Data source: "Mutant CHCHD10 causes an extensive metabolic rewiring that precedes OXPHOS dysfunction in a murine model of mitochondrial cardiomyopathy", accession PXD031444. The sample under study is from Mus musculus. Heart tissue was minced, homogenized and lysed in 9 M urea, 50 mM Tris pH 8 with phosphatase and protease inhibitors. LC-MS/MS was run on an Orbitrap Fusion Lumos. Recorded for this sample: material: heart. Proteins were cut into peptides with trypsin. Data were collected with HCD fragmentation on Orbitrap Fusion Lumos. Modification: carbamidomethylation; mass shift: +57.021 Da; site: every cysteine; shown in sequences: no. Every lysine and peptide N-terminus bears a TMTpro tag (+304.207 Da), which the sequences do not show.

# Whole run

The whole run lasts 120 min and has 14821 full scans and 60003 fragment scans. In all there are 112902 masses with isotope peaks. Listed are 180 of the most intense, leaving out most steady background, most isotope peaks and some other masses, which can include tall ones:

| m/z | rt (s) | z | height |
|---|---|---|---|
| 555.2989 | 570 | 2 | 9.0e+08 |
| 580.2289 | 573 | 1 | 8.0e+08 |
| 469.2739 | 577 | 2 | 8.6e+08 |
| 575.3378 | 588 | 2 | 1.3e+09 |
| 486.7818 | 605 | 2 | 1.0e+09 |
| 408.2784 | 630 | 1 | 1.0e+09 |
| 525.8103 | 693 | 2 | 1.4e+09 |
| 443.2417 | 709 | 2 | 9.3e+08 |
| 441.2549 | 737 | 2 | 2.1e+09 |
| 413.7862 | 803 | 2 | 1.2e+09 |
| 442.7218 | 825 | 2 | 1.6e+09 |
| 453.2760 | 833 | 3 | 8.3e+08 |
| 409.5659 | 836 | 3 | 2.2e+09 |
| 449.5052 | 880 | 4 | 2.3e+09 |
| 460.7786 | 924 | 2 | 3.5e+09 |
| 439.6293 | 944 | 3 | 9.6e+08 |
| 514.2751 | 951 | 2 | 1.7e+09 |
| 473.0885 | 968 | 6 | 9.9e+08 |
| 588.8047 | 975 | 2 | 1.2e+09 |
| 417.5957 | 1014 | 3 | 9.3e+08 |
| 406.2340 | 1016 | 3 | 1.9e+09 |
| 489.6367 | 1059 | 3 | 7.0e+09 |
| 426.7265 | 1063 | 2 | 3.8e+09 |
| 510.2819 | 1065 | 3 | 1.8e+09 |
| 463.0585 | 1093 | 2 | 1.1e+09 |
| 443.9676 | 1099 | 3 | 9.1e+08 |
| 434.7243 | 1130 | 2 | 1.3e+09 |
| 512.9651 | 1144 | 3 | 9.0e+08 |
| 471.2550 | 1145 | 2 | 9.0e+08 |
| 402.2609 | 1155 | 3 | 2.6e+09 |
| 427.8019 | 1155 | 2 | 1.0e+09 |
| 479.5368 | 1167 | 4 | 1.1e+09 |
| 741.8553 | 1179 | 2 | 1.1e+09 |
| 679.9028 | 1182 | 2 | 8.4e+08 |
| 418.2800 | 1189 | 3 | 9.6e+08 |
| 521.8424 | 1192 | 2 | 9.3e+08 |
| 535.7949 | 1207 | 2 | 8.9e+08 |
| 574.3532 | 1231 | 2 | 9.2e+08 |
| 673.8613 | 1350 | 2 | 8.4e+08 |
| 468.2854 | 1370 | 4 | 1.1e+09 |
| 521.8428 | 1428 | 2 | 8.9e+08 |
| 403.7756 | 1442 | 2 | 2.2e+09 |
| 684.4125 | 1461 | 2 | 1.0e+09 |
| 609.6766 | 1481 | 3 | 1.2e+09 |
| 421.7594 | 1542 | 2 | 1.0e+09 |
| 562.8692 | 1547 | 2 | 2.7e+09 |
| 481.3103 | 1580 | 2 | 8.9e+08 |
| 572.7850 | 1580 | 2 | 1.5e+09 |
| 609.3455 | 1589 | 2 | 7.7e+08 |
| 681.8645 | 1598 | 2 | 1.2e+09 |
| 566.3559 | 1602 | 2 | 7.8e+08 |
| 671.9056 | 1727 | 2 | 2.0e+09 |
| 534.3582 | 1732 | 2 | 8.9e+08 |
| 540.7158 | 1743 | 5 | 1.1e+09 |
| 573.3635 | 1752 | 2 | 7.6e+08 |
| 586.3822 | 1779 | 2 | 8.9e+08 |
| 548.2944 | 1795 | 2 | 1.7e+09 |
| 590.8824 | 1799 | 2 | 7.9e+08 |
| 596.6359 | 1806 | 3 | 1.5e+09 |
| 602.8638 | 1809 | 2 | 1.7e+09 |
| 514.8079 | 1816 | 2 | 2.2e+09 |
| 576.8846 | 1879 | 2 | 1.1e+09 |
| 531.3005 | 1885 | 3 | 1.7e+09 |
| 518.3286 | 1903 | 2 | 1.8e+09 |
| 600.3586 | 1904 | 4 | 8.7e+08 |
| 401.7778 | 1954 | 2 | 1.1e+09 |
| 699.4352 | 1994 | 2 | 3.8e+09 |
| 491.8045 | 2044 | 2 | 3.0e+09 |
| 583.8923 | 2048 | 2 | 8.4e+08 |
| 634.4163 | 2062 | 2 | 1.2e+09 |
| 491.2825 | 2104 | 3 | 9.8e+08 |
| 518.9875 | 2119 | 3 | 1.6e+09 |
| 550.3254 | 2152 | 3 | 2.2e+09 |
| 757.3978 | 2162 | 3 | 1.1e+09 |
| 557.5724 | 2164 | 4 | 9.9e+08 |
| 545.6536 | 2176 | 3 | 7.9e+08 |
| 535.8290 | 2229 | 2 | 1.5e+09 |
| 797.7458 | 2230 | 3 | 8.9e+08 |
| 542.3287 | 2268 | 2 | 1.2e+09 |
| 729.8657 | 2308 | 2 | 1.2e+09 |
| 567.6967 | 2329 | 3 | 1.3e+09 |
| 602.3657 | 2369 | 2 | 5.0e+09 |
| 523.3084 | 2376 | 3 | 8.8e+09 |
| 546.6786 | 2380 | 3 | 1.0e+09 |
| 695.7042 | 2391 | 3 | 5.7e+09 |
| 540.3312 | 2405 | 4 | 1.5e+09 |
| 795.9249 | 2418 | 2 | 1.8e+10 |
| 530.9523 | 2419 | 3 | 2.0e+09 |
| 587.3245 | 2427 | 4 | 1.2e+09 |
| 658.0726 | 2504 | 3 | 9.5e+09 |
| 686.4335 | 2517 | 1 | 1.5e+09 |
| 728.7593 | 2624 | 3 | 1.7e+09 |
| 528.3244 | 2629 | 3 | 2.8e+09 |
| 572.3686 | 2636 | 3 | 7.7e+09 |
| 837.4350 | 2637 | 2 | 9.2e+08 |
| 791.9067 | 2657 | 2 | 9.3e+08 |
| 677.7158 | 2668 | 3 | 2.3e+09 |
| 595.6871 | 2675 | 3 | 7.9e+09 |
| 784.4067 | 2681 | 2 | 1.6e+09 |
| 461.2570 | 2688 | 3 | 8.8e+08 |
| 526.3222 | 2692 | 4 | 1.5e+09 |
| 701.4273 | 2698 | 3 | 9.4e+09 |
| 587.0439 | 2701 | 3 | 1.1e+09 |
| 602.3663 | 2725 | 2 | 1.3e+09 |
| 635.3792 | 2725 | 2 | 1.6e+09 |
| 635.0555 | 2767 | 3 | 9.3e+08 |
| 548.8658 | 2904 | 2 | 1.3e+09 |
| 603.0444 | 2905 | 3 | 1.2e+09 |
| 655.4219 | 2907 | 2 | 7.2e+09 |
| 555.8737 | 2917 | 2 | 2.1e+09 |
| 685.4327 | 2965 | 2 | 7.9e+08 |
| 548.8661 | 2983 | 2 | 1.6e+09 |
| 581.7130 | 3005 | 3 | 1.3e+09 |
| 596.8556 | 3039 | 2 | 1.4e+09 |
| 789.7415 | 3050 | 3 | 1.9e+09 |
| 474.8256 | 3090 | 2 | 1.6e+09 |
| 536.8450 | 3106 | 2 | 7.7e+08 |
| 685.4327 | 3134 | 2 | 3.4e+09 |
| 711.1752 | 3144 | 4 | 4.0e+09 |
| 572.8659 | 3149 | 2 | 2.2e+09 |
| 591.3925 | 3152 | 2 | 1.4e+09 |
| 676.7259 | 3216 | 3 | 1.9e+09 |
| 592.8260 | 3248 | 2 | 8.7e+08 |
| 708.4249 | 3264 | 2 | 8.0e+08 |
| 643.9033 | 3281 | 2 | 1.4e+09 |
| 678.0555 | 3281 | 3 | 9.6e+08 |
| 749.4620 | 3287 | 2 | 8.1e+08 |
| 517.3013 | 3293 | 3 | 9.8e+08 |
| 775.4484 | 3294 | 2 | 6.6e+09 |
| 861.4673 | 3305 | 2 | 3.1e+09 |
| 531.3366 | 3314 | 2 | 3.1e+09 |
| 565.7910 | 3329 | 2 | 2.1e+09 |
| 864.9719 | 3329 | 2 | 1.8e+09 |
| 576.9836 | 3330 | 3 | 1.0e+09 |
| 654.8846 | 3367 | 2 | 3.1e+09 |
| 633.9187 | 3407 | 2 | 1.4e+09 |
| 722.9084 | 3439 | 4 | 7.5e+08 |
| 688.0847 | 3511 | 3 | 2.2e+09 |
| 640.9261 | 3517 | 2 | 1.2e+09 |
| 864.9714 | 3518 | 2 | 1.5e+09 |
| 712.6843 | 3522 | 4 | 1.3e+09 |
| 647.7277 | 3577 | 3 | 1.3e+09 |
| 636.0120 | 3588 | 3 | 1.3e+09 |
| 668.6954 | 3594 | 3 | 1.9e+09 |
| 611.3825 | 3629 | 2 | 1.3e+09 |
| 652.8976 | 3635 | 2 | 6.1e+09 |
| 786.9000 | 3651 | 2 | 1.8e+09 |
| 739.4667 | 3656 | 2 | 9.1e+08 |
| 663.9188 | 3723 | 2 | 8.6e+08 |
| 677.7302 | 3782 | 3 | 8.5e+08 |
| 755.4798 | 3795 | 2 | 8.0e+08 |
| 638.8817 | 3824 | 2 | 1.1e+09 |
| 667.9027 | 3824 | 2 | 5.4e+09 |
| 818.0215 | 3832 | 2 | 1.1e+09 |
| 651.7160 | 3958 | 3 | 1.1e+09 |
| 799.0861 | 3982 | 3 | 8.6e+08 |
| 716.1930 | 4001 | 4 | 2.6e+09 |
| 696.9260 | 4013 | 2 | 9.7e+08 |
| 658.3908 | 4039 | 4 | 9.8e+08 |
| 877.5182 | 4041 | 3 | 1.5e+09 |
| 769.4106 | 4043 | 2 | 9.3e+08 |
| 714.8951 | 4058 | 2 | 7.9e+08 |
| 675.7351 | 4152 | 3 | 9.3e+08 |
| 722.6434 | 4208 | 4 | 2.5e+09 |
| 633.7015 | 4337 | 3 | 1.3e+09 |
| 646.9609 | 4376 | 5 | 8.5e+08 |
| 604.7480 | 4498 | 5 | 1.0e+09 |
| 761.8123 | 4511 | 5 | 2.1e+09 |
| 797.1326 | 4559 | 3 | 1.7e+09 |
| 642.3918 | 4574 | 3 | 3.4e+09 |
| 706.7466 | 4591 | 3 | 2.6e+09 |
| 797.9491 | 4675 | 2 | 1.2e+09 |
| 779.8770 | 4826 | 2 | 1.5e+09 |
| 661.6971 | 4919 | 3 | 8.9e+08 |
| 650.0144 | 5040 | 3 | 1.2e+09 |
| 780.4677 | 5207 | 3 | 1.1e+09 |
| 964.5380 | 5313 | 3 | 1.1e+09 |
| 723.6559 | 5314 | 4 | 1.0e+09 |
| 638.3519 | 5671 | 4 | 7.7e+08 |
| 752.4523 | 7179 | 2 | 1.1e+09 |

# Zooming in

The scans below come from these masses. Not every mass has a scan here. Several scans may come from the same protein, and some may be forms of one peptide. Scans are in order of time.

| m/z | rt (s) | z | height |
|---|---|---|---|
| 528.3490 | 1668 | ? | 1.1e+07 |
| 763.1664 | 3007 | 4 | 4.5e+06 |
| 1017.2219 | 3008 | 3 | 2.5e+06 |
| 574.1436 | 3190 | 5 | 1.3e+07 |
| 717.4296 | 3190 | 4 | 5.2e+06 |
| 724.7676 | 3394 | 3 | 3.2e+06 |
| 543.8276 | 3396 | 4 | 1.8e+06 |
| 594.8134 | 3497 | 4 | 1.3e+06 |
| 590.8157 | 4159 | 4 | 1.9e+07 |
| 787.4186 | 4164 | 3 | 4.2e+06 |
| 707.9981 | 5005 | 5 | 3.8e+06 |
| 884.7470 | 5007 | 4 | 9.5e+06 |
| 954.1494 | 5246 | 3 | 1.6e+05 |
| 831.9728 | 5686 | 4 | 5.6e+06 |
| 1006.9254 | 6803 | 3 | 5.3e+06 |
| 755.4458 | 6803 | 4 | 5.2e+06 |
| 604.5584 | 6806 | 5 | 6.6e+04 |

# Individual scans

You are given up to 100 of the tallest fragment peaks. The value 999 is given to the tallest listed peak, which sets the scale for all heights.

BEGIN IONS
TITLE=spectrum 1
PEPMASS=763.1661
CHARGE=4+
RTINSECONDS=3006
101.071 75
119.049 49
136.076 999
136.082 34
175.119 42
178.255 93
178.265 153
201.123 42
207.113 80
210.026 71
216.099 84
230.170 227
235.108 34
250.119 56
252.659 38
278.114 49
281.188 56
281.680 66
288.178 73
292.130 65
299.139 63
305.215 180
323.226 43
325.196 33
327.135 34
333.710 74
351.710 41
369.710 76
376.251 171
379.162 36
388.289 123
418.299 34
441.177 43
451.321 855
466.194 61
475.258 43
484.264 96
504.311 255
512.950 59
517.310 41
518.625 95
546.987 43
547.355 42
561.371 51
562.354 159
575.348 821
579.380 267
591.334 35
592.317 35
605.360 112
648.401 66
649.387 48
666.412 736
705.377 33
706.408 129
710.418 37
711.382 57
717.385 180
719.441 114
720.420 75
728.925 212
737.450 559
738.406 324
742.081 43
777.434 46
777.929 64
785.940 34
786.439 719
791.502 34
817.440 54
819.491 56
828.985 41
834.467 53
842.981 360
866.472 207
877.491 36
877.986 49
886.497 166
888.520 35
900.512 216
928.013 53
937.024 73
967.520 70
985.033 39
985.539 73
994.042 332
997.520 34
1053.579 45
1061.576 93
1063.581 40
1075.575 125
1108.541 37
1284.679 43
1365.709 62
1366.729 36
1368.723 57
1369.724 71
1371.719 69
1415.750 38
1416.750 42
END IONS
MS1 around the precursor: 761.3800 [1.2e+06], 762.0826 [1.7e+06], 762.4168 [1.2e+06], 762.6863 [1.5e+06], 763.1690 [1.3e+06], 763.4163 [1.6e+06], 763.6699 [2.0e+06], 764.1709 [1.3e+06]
Match: AQAYQTGKDISTNYYASQK
ID confidence: 99%
From: Endoplasmin (Hsp90b1, P08113)
Assignments:
ion	m/z
imm. Q	101.071
imm. Y	136.076
int IS	201.123
int AY-CO	207.113
int TN	216.099
int AY	235.108
int NY-CO	250.119
int NY	278.114
y2-NH3++	281.680
int YQ	292.130
int YY-CO	299.139
tag ion	305.215
y3-NH3++	325.196
int YY	327.135
y3++	333.710
b1	376.251
int TNY	379.162
int NYY	441.177
y1	451.321
int STNY	466.194
b2	504.311
a3	547.355
y2-H2O	561.371
y2-NH3	562.354
b3	575.348
y2	579.380
int GKD	605.360
y3-H2O	648.401
y3-NH3	649.387
y3	666.412
int TGKD	706.408
a4	710.418
y4-H2O	719.441
y4-NH3	720.420
b8++	728.925
y4	737.450
b4	738.406
b9-H2O++	777.434
b9-NH3++	777.929
b9++	786.439
b10-NH3++	834.467
b10++	842.981
b5	866.472
b11-H2O++	877.491
b11-NH3++	877.986
b11++	886.497
y5	900.512
b12-H2O++	928.013
b12++	937.024
b6	967.520
b13-H2O++	985.033
b13-H2O++ 13C	985.539
b13++	994.042
y6	1063.581
b14++	1075.575
y9	1365.709

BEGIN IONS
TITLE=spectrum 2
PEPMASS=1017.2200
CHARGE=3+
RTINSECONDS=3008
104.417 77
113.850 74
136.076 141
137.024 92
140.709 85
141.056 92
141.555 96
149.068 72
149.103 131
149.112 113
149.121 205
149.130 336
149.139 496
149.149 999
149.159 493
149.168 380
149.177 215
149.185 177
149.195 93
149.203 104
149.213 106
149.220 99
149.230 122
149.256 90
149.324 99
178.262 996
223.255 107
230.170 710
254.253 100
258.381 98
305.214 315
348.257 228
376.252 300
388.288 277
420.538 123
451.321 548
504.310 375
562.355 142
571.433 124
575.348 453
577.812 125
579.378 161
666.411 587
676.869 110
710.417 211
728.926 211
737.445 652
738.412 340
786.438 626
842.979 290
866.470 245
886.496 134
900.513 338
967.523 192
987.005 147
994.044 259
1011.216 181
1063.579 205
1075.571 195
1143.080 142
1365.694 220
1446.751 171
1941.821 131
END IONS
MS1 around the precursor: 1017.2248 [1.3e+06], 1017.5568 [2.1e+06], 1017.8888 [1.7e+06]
Same neutral mass as scan 1, at another charge and at about the same time. Recurring here: that scan's b14++, y1, y2, y3, y4, y5, y6 and y9.
Match: AQAYQTGKDISTNYYASQK
ID confidence: 99%
From: Endoplasmin (Hsp90b1, P08113)
Assignments:
ion	m/z
imm. Y	136.076
tag ion	305.214
a1	348.257
b1	376.252
y1	451.321
b2	504.310
y2-NH3	562.355
b3	575.348
y2	579.378
y3	666.411
a4	710.417
b8++	728.926
y4	737.445
b4	738.412
b9++	786.438
b10++	842.979
b5	866.470
b11++	886.496
y5	900.513
b6	967.523
b13++	994.044
prec-H2O+++	1011.216
y6	1063.579
b14++	1075.571
y9	1365.694

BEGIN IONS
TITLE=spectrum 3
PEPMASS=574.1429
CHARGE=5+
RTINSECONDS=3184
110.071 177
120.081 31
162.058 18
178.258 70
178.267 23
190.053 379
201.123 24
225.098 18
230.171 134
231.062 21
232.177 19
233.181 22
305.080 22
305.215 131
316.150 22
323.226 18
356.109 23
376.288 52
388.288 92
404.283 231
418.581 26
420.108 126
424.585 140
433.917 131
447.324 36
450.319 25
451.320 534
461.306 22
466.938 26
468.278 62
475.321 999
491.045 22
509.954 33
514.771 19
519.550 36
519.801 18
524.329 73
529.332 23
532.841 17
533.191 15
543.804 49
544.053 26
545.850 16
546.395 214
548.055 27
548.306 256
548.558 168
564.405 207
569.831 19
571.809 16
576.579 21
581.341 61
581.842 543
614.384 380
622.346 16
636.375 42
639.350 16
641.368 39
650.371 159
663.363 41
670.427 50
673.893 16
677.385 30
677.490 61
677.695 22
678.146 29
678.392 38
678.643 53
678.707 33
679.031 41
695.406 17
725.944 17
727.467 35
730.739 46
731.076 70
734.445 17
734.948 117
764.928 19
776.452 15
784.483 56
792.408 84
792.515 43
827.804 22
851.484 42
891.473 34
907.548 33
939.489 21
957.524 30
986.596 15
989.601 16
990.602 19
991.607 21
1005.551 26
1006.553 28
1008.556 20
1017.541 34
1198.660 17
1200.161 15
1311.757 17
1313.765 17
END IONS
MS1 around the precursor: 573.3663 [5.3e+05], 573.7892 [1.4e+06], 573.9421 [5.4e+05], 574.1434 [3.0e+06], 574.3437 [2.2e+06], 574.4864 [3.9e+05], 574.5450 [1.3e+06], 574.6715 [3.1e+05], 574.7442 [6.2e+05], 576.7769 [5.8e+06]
Match: YFKDHVEKDDIIK
ID confidence: 99%
From: Kelch-like protein 41 (Klhl41, A2AUC9)
Assignments:
ion	m/z
imm. H	110.071
imm. F	120.081
tag ion	305.215
b5+++	433.917
y1	451.320
b6+++	466.938
b1	468.278
b7+++	509.954
b3++	524.329
y2-H2O	546.395
y2	564.405
b4++	581.842
b5-H2O++	641.368
b5++	650.371
int KDD	663.363
y6++	670.427
y3	677.490
int FKD	695.406
y7-H2O++	725.944
b10+++	730.739
b10+++ 13C	731.076
y7++	734.948
int VEKD	776.452
y8++	784.483
int EKDD	792.408
y4	792.515
y5	907.548

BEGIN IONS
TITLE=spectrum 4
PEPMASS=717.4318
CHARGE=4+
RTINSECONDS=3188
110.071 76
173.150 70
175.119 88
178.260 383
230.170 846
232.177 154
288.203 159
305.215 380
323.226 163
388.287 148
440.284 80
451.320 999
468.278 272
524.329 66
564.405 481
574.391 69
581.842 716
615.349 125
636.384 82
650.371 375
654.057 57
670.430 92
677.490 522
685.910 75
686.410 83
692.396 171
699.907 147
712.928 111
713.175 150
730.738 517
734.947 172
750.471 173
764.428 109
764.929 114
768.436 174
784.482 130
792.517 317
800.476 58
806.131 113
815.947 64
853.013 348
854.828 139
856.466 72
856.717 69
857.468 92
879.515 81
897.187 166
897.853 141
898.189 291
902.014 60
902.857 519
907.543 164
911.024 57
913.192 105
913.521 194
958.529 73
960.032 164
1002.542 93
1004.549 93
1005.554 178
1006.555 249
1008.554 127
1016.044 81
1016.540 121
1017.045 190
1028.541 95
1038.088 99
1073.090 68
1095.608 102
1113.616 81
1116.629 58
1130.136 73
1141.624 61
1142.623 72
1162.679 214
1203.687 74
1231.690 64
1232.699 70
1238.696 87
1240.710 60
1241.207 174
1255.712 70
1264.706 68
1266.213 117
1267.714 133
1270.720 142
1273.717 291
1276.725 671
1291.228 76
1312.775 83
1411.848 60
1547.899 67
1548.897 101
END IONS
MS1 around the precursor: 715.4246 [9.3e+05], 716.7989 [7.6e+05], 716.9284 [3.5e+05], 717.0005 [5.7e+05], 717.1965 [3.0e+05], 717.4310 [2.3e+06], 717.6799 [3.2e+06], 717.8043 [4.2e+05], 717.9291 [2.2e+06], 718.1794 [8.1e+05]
The same neutral mass as scan 3, in a different charge state and at about the same time. Shared peaks include that scan's y1, y2, y3, y4, y5, y6++, y7++ and y8++.
Match: YFKDHVEKDDIIK
ID confidence: 90%
From: Kelch-like protein 41 (Klhl41, A2AUC9)
Assignments:
ion	m/z
imm. H	110.071
tag ion	305.215
a1	440.284
y1	451.320
b1	468.278
b3++	524.329
y2	564.405
b4++	581.842
b2	615.349
b5++	650.371
b8+++	654.057
y6++	670.430
y3	677.490
b9+++	692.396
b6++	699.907
prec-H2O++++	712.928
prec-NH3++++	713.175
b10+++	730.738
y7++	734.947
b7++	764.428
b7++ 13C	764.929
b11+++	768.436
y8++	784.482
y4	792.517
y12+++	800.476
b12+++	806.131
y9++	853.013
y10-NH3++	902.014
y5	907.543
b9++	1038.088
b10++	1095.608
b4	1162.679

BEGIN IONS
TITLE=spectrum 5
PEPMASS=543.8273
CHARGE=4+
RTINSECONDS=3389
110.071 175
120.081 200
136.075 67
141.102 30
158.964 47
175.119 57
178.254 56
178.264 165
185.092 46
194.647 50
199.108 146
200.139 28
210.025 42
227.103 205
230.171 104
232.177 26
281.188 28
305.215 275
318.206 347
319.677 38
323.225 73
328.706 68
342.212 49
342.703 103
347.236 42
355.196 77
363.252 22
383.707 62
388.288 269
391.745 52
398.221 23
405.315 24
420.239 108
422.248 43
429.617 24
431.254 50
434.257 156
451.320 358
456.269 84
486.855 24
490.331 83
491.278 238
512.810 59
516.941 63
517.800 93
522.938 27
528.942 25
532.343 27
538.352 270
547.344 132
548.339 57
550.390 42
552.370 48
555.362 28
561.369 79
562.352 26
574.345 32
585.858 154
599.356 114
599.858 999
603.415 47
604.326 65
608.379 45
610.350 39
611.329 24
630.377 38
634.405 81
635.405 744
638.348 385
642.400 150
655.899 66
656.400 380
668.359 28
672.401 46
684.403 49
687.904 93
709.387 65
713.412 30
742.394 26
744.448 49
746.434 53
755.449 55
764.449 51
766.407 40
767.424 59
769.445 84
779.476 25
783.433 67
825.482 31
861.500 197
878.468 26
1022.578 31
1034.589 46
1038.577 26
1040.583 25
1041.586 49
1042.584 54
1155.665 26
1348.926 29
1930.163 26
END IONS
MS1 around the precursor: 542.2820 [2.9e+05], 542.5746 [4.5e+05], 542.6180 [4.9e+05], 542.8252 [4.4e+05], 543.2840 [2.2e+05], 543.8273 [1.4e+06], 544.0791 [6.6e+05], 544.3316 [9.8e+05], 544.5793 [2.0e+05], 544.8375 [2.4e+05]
Match: DAFAGKLPEPSK
ID confidence: 99%
From: Kelch-like protein 41 (Klhl41, A2AUC9)
Assignments:
ion	m/z
imm. F	120.081
int PS	185.092
int PE-CO	199.108
int PE	227.103
tag ion	305.215
y3++	318.206
b1	420.239
y5-H2O++	422.248
y5++	431.254
y1	451.320
int GK	490.331
b2	491.278
y2	538.352
int AGK	561.369
b6++	599.858
int GKL	603.415
a3	610.350
y3	635.405
b3	638.348
b7++	656.400
b4	709.387
y4-H2O	746.434
y4	764.449
b5	766.407
b9++	769.445
y5	861.500

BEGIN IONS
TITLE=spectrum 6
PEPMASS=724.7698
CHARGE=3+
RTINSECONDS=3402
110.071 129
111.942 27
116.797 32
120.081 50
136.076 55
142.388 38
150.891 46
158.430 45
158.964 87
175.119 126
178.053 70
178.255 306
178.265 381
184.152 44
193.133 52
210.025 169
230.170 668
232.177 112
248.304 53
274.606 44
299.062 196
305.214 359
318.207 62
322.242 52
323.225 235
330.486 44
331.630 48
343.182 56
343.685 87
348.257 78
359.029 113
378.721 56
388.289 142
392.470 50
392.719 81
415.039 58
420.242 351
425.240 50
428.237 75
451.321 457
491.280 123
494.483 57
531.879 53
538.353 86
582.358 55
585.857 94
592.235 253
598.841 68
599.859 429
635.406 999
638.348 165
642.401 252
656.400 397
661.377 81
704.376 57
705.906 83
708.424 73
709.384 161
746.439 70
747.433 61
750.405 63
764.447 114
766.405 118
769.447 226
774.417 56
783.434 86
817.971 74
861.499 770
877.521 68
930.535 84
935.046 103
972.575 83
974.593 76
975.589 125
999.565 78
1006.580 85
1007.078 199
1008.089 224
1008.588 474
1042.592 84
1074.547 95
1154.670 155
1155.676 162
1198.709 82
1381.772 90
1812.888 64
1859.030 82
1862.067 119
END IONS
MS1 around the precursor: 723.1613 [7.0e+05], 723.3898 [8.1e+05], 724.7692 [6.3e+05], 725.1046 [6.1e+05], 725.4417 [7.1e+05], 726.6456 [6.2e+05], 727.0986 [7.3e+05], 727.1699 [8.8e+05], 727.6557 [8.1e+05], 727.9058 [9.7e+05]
Same neutral mass as scan 5, in a different charge state and at about the same time. Shared peaks include scan 5's b7++, b9++, y1, y2, y3, y3++, y4 and y5.
Match: DAFAGKLPEPSK
ID confidence: 99%
From: Kelch-like protein 41 (Klhl41, A2AUC9)
Assignments:
ion	m/z
imm. F	120.081
tag ion	305.214
y3++	318.207
b1	420.242
y1	451.321
b2	491.280
y2	538.353
b6++	599.859
y3	635.406
b3	638.348
b7++	656.400
b4	709.384
y4-H2O	746.439
y4	764.447
b5	766.405
b9++	769.447
b10++	817.971
y5	861.499
y6	974.593
b6	1198.709

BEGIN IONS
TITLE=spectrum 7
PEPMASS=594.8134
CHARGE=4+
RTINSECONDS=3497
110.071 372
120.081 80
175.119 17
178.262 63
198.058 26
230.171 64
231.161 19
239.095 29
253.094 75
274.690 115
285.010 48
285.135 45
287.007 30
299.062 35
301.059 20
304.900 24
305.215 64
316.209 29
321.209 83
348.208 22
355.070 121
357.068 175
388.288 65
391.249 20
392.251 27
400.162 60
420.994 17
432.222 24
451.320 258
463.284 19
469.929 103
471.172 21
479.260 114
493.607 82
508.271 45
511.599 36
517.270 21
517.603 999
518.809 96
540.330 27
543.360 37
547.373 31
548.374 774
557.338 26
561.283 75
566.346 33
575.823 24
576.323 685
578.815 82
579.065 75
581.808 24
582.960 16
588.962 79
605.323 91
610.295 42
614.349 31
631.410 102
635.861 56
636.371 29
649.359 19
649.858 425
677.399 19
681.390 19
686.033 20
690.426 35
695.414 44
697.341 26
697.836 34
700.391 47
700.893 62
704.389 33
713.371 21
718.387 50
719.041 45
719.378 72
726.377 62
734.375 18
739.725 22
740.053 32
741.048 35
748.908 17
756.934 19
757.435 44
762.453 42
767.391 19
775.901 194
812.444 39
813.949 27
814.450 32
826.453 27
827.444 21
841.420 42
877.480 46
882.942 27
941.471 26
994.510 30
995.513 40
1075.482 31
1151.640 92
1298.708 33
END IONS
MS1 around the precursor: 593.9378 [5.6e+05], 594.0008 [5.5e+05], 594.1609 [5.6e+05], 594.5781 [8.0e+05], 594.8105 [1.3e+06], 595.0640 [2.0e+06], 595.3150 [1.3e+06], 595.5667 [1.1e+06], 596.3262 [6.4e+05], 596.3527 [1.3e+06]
Match: RVFITDDFHDMM[+15.9949]PK
ID confidence: 99%
From: Endoplasmin (Hsp90b1, P08113)
Assignments:
ion	m/z
imm. H	110.071
imm. F	120.081
b1++	231.161
int HD	253.094
y2++	274.690
int FH	285.135
tag ion	305.215
y3-CH4SO++	316.209
y3++	348.208
int DFH	400.162
y1	451.320
b9+++	479.260
b10+++	517.603
b6++	518.809
b2-NH3	543.360
y2	548.374
b11+++	561.283
b7++	576.323
prec-CH4SO++++	578.815
prec-CH4SO++++ 13C	579.065
b12+++	610.295
y3-CH4SO	631.410
b8++	649.858
y3-H2O	677.399
b3-NH3	690.426
y3	695.414
b9++	718.387
y4-CH4SO	762.453
b10-NH3++	767.391
b10++	775.901
y4	826.453
b11++	841.420
y5-CH4SO	877.480
y5	941.471
b7	1151.640
b8	1298.708

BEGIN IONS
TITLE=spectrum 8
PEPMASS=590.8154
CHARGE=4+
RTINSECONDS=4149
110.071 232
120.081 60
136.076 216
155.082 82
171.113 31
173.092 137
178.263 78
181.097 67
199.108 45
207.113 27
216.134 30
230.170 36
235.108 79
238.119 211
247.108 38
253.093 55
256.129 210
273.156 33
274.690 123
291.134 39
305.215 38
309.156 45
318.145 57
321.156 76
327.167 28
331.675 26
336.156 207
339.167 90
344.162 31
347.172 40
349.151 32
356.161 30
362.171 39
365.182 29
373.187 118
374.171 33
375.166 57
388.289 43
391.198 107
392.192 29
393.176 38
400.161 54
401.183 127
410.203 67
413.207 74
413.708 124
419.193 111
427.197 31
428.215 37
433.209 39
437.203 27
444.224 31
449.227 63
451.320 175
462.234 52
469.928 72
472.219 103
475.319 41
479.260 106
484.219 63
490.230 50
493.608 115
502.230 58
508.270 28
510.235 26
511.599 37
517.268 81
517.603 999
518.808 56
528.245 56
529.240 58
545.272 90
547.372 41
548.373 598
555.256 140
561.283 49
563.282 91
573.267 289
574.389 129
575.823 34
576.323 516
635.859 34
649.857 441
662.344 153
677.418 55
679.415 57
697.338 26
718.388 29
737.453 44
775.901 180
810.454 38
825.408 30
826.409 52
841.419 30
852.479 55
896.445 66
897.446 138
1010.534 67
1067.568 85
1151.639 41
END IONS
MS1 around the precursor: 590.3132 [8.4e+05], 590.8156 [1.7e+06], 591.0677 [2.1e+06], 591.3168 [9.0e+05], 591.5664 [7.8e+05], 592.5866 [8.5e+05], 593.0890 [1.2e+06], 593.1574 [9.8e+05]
Against scan 7, the neutral mass is about 15.99 Da lighter. Recurring here: scan 7's b9+++, b10++, b10+++, b11++, b11+++, y1, y2 and y2++. Moved by the same mass: that scan's y3 to 679.415, y4 to 810.454.
Match: RVFITDDFHDMMPK
ID confidence: 99%
From: Endoplasmin (Hsp90b1, P08113)
Assignments:
ion	m/z
imm. H	110.071
imm. F	120.081
y2++	274.690
tag ion	305.215
int DFH	400.161
y1	451.320
b9+++	479.260
b10+++	517.603
b6++	518.808
y2	548.373
b11+++	561.283
b7++	576.323
b8++	649.857
y3	679.415
b9++	718.388
b10++	775.901
y4	810.454
b11++	841.419
b7	1151.639

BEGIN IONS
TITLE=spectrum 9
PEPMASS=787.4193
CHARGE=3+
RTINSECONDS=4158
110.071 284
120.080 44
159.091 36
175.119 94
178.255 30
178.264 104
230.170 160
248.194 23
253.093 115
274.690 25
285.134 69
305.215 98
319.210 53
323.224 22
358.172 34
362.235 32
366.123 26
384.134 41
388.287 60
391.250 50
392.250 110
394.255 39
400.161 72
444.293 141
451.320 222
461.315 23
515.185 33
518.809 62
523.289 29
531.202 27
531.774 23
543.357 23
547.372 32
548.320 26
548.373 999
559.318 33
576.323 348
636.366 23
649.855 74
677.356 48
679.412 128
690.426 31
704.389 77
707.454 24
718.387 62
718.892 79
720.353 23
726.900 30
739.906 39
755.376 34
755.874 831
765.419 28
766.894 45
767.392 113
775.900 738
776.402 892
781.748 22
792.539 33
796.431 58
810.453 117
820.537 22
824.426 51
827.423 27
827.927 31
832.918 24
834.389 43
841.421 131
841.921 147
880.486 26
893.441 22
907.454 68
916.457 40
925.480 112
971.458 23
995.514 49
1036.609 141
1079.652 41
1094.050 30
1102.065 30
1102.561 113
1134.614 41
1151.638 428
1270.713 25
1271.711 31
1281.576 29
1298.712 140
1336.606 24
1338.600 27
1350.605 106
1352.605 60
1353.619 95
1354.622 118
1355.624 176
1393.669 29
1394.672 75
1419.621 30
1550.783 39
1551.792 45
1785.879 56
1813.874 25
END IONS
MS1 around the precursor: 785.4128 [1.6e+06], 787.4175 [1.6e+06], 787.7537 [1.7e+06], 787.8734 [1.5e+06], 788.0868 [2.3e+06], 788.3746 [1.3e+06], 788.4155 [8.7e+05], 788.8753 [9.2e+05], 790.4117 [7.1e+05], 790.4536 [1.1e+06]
The same neutral mass as scan 8, in a different charge state and at about the same time. The peaks in common include scan 8's b9++, b10++, b11++, y1, y2, y2++, y3 and y4.
Match: RVFITDDFHDMMPK
ID confidence: 99%
From: Endoplasmin (Hsp90b1, P08113)
Assignments:
ion	m/z
imm. H	110.071
imm. F	120.080
int HD	253.093
y2++	274.690
int FH	285.134
tag ion	305.215
int HDM	384.134
int DFH	400.161
y1	451.320
b1	461.315
int DDFH	515.185
b6++	518.809
int FHDM	531.202
y6++	531.774
b2-NH3	543.357
y2	548.373
b7++	576.323
b8++	649.855
y3	679.412
b3-NH3	690.426
b3	707.454
b9++	718.387
b9++ 13C	718.892
b10-H2O++	766.894
b10-NH3++	767.392
b10++	775.900
b10++ 13C	776.402
prec-NH3+++	781.748
a4	792.539
y4	810.453
b4	820.537
b11++	841.421
b11++ 13C	841.921
y5	925.480
b6	1036.609
b7-NH3	1134.614
b7	1151.638
a8	1270.713
a8 13C	1271.711
b8	1298.712
b10	1550.783
b10 13C	1551.792

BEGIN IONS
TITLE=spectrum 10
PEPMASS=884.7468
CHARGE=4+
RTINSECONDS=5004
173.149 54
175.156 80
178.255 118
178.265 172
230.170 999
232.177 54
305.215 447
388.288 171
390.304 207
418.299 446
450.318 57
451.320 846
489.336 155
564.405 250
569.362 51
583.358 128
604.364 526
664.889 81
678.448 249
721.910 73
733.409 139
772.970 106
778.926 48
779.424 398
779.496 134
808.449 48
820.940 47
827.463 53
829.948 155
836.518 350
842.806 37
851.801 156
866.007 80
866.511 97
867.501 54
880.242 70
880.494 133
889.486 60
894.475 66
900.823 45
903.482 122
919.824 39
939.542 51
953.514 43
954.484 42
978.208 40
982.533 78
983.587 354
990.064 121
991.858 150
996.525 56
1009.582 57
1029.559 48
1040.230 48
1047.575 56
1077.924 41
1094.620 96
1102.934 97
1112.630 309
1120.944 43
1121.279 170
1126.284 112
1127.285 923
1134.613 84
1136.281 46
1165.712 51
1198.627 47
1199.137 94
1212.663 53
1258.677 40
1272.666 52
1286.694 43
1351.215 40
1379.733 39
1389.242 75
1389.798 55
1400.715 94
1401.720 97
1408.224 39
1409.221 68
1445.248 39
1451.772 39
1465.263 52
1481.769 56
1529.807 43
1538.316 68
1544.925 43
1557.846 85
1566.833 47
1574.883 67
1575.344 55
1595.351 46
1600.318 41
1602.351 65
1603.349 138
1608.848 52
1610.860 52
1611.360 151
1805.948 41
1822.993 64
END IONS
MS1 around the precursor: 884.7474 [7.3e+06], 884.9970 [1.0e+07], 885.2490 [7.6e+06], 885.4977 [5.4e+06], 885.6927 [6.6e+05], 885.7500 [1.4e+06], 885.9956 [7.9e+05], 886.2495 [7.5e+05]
Match: IADEKYNDTFWKEFGTNIK
ID confidence: 99%
From: Endoplasmin (Hsp90b1, P08113)
Assignments:
ion	m/z
tag ion	305.215
a1	390.304
b1	418.299
y1	451.320
b2	489.336
y2	564.405
b5++	583.358
b3	604.364
b6++	664.889
y3	678.448
b7++	721.910
b4	733.409
y8++	772.970
b8++	779.424
y4	779.496
b9-H2O++	820.940
b9++	829.948
y5	836.518
b13+++	851.801
y9++	866.007
y9++ 13C	866.511
int TFWK	867.501
prec-H2O++++	880.242
prec-NH3++++	880.494
b10-H2O++	894.475
b14+++	900.823
b10++	903.482
b15+++	919.824
y10++	939.542
b16+++	953.514
y16+++	978.208
y6	983.587
y11++	990.064
b11++	996.525
y18+++	1040.230
y12++	1047.575
y7-H2O	1094.620
y7	1112.630
b5	1165.712
b12++	1212.663
y8	1544.925
b8	1557.846
b10	1805.948

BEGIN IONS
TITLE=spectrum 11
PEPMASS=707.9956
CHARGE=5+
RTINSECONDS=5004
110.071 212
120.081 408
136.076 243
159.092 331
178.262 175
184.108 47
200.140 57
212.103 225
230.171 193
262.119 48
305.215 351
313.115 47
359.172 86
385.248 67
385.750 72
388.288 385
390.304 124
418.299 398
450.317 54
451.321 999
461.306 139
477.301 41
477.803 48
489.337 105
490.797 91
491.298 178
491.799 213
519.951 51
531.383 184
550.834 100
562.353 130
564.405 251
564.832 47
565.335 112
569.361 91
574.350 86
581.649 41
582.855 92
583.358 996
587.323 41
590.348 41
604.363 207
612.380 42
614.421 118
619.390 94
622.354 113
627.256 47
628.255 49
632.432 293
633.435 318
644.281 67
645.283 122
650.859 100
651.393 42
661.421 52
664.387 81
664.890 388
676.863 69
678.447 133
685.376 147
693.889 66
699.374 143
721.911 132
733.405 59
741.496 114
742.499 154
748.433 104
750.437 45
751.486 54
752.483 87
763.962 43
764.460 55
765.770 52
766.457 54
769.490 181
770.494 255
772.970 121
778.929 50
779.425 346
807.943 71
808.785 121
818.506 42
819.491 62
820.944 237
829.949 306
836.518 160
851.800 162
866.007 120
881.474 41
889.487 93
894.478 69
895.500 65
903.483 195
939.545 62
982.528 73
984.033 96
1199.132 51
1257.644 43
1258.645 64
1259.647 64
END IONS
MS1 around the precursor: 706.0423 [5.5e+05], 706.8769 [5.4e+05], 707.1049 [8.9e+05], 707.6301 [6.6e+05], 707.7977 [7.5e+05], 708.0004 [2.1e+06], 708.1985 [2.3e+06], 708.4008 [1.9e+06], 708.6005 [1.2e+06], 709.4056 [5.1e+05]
Same neutral mass as scan 10, in a different charge state and at about the same time. The peaks in common include scan 10's b13+++, y1, y2, y3, y5, y8++, y9++ and y10++.
Match: IADEKYNDTFWKEFGTNIK
ID confidence: 99%
From: Endoplasmin (Hsp90b1, P08113)
Assignments:
ion	m/z
imm. F	120.081
imm. Y	136.076
imm. W	159.092
tag ion	305.215
a1	390.304
b1	418.299
y1	451.321
b2	489.337
int EK	562.353
y2	564.405
b5-H2O++	574.350
b5++	583.358
y16^5	587.323
b3	604.363
int WK	619.390
y3-NH3	661.421
b6++	664.890
y3	678.447
b7++	721.911
b4	733.405
int WKE	748.433
y8-H2O++	763.962
y8-NH3++	764.460
int FWK	766.457
y8++	772.970
b8++	779.425
b12+++	808.785
y5-H2O	818.506
y5-NH3	819.491
b9-H2O++	820.944
b9++	829.949
y5	836.518
b13+++	851.800
y9++	866.007
b10-H2O++	894.478
int FWKE	895.500
b10++	903.483
y10++	939.545

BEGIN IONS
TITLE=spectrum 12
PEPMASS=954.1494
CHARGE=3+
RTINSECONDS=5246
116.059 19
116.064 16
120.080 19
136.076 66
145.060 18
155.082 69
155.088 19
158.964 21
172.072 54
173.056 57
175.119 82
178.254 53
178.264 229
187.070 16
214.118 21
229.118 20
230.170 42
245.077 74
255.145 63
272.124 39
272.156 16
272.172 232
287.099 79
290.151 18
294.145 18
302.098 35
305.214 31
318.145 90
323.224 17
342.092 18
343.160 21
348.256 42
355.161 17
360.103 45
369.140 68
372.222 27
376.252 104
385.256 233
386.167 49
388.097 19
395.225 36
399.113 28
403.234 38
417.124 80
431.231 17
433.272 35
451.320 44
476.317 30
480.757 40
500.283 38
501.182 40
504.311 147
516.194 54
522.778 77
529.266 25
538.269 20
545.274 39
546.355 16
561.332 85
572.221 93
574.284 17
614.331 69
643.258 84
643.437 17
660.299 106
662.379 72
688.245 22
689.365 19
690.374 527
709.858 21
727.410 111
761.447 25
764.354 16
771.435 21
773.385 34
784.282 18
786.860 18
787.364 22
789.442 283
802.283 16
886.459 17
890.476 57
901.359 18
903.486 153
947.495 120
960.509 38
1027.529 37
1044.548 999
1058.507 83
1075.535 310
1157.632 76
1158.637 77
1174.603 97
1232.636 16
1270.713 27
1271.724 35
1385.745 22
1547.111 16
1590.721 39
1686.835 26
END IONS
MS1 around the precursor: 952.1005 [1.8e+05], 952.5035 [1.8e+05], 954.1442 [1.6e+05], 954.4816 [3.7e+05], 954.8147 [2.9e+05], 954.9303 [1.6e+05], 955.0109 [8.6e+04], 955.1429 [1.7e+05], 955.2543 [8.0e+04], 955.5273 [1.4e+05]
Match: AGAGEVNGDVGDEDLLPGYLNDIPR
ID confidence: 99%
From: Kelch-like protein 41 (Klhl41, A2AUC9)
Assignments:
ion	m/z
imm. Y	136.076
int GD-CO	145.060
int PG	155.082
int NG	172.072
int GD	173.056
y1	175.119
int GE	187.070
int VN	214.118
int EV	229.118
int DE	245.077
y2-NH3	255.145
int GDV	272.124
y2	272.172
int NGD	287.099
int GDE	302.098
tag ion	305.214
int PGY	318.145
int DED-H2O	342.092
int EVN	343.160
a1	348.256
int DED	360.103
b1	376.252
y3	385.256
int VNGD	386.167
int GDED	417.124
int LPGY	431.231
b2	433.272
a3	476.317
y4	500.283
b3	504.311
y9++	522.778
int PGYLN	545.274
b4	561.332
y5	614.331
int PGYLND	660.299
a5	662.379
b5	690.374
y6	727.410
a6	761.447
b6-H2O	771.435
b6	789.442
b7-NH3	886.459
y7	890.476
b7	903.486
y8	947.495
b8	960.509
y9-NH3	1027.529
y9	1044.548
b9-NH3	1058.507
b9	1075.535
y10	1157.632
y10 13C	1158.637
b10	1174.603
y11	1270.713
y11 13C	1271.724
y12	1385.745
b14	1590.721
y15	1686.835

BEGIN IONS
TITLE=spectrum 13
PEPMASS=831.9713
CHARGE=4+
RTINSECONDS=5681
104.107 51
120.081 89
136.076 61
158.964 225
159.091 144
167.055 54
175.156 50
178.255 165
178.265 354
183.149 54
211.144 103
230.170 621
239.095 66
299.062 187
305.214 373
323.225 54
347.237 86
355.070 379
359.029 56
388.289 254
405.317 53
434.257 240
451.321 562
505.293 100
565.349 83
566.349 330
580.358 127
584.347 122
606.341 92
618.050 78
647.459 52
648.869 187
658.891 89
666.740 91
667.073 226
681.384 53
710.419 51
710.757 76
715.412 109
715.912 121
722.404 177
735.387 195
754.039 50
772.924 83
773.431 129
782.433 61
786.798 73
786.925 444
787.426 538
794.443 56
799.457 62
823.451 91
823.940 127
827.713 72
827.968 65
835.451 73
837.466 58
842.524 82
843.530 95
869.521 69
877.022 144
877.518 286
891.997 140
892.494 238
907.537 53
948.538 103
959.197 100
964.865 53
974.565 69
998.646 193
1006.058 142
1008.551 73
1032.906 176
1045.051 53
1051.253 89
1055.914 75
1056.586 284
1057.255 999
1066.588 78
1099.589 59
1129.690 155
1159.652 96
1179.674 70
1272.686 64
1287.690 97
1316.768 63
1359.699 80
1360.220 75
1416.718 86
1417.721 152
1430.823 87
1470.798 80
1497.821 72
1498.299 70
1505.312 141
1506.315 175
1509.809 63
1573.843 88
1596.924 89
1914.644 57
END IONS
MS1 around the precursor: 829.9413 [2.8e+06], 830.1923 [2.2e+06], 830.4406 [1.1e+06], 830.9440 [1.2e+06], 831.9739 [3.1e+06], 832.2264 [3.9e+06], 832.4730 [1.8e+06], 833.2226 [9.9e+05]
Match: EATEKEFEPLLNWMKDK
ID confidence: 99%
From: Endoplasmin (Hsp90b1, P08113)
Assignments:
ion	m/z
imm. F	120.081
imm. W	159.091
tag ion	305.214
b1	434.257
y1	451.321
b2	505.293
y4++	565.349
y2	566.349
b5++	584.347
b3	606.341
b6++	648.869
y6++	715.412
y6++ 13C	715.912
b7++	722.404
b4	735.387
b8++	786.925
b8++ 13C	787.426
prec-NH3++++	827.713
prec-NH3++++ 13C	827.968
b9++	835.451
y9++	877.022
y9++ 13C	877.518
b10++	891.997
b10++ 13C	892.494
b11++	948.538
y3	998.646
y4	1129.690

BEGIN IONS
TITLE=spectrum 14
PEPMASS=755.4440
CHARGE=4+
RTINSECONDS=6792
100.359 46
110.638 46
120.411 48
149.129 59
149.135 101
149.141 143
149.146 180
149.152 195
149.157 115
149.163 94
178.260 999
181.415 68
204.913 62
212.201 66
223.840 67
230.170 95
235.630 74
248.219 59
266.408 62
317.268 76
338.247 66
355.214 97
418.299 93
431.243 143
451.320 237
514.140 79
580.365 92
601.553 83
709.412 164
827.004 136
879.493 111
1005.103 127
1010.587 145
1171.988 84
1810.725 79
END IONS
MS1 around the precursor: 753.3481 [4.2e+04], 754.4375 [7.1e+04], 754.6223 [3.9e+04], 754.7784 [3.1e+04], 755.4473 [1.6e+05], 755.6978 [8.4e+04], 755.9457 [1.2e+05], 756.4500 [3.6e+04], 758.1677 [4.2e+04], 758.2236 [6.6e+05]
Match: LYQSTLLQDGLKDLLEEK
ID confidence: 90%
From: Kelch-like protein 41 (Klhl41, A2AUC9)
Assignments:
ion	m/z
b1	418.299
y1	451.320
y2	580.365
b3	709.412
y9++	827.004
b5-H2O	879.493
y12++	1005.103
b6	1010.587

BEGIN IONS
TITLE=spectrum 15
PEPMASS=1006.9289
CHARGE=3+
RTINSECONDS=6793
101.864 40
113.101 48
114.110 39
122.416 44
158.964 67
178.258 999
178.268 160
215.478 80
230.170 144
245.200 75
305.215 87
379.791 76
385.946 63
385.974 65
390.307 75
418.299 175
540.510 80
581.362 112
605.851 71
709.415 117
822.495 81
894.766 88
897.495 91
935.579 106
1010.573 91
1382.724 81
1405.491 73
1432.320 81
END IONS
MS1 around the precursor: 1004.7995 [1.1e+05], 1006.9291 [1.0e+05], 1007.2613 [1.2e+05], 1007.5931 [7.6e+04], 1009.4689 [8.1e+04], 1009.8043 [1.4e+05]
Same neutral mass as scan 14, in a different charge state and at about the same time. The peaks in common include scan 14's b1, b3 and b6.
Match: LYQSTLLQDGLKDLLEEK
ID confidence: 90%
From: Kelch-like protein 41 (Klhl41, A2AUC9)
Assignments:
ion	m/z
tag ion	305.215
a1	390.307
b1	418.299
b2	581.362
b3	709.415
y4	822.495
b5	897.495
y5	935.579
b6	1010.573

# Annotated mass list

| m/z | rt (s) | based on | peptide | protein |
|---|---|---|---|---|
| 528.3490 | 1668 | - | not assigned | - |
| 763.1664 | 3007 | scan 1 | AQAYQTGKDISTNYYASQK | Hsp90b1 |
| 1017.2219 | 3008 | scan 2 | AQAYQTGKDISTNYYASQK | Hsp90b1 |
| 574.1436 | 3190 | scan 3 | YFKDHVEKDDIIK | Klhl41 |
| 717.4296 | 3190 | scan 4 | YFKDHVEKDDIIK | Klhl41 |
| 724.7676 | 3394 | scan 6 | DAFAGKLPEPSK | Klhl41 |
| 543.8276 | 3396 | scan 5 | DAFAGKLPEPSK | Klhl41 |
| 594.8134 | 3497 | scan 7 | RVFITDDFHDMM[+15.9949]PK | Hsp90b1 |
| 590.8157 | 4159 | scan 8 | RVFITDDFHDMMPK | Hsp90b1 |
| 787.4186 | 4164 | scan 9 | RVFITDDFHDMMPK | Hsp90b1 |
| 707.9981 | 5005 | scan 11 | IADEKYNDTFWKEFGTNIK | Hsp90b1 |
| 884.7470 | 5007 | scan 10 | IADEKYNDTFWKEFGTNIK | Hsp90b1 |
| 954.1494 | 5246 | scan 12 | AGAGEVNGDVGDEDLLPGYLNDIPR | Klhl41 |
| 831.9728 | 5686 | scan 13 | EATEKEFEPLLNWMKDK | Hsp90b1 |
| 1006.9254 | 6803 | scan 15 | LYQSTLLQDGLKDLLEEK | Klhl41 |
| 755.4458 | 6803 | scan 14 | LYQSTLLQDGLKDLLEEK | Klhl41 |
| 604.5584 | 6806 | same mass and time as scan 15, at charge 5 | LYQSTLLQDGLKDLLEEK | Klhl41 |

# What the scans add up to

- Scans 1, 2, 7, 8, 9, 10, 11 and 13: 4 peptides of Endoplasmin (Hsp90b1, P08113). These scans cover residues 415-428, 475-493, 609-625 and 664-682 of its 802 residues.
- Scans 3, 4, 5, 6, 12, 14 and 15: 4 peptides of Kelch-like protein 41 (Klhl41, A2AUC9). These scans cover residues 13-30, 231-243, 257-268 and 273-297 of its 606 residues.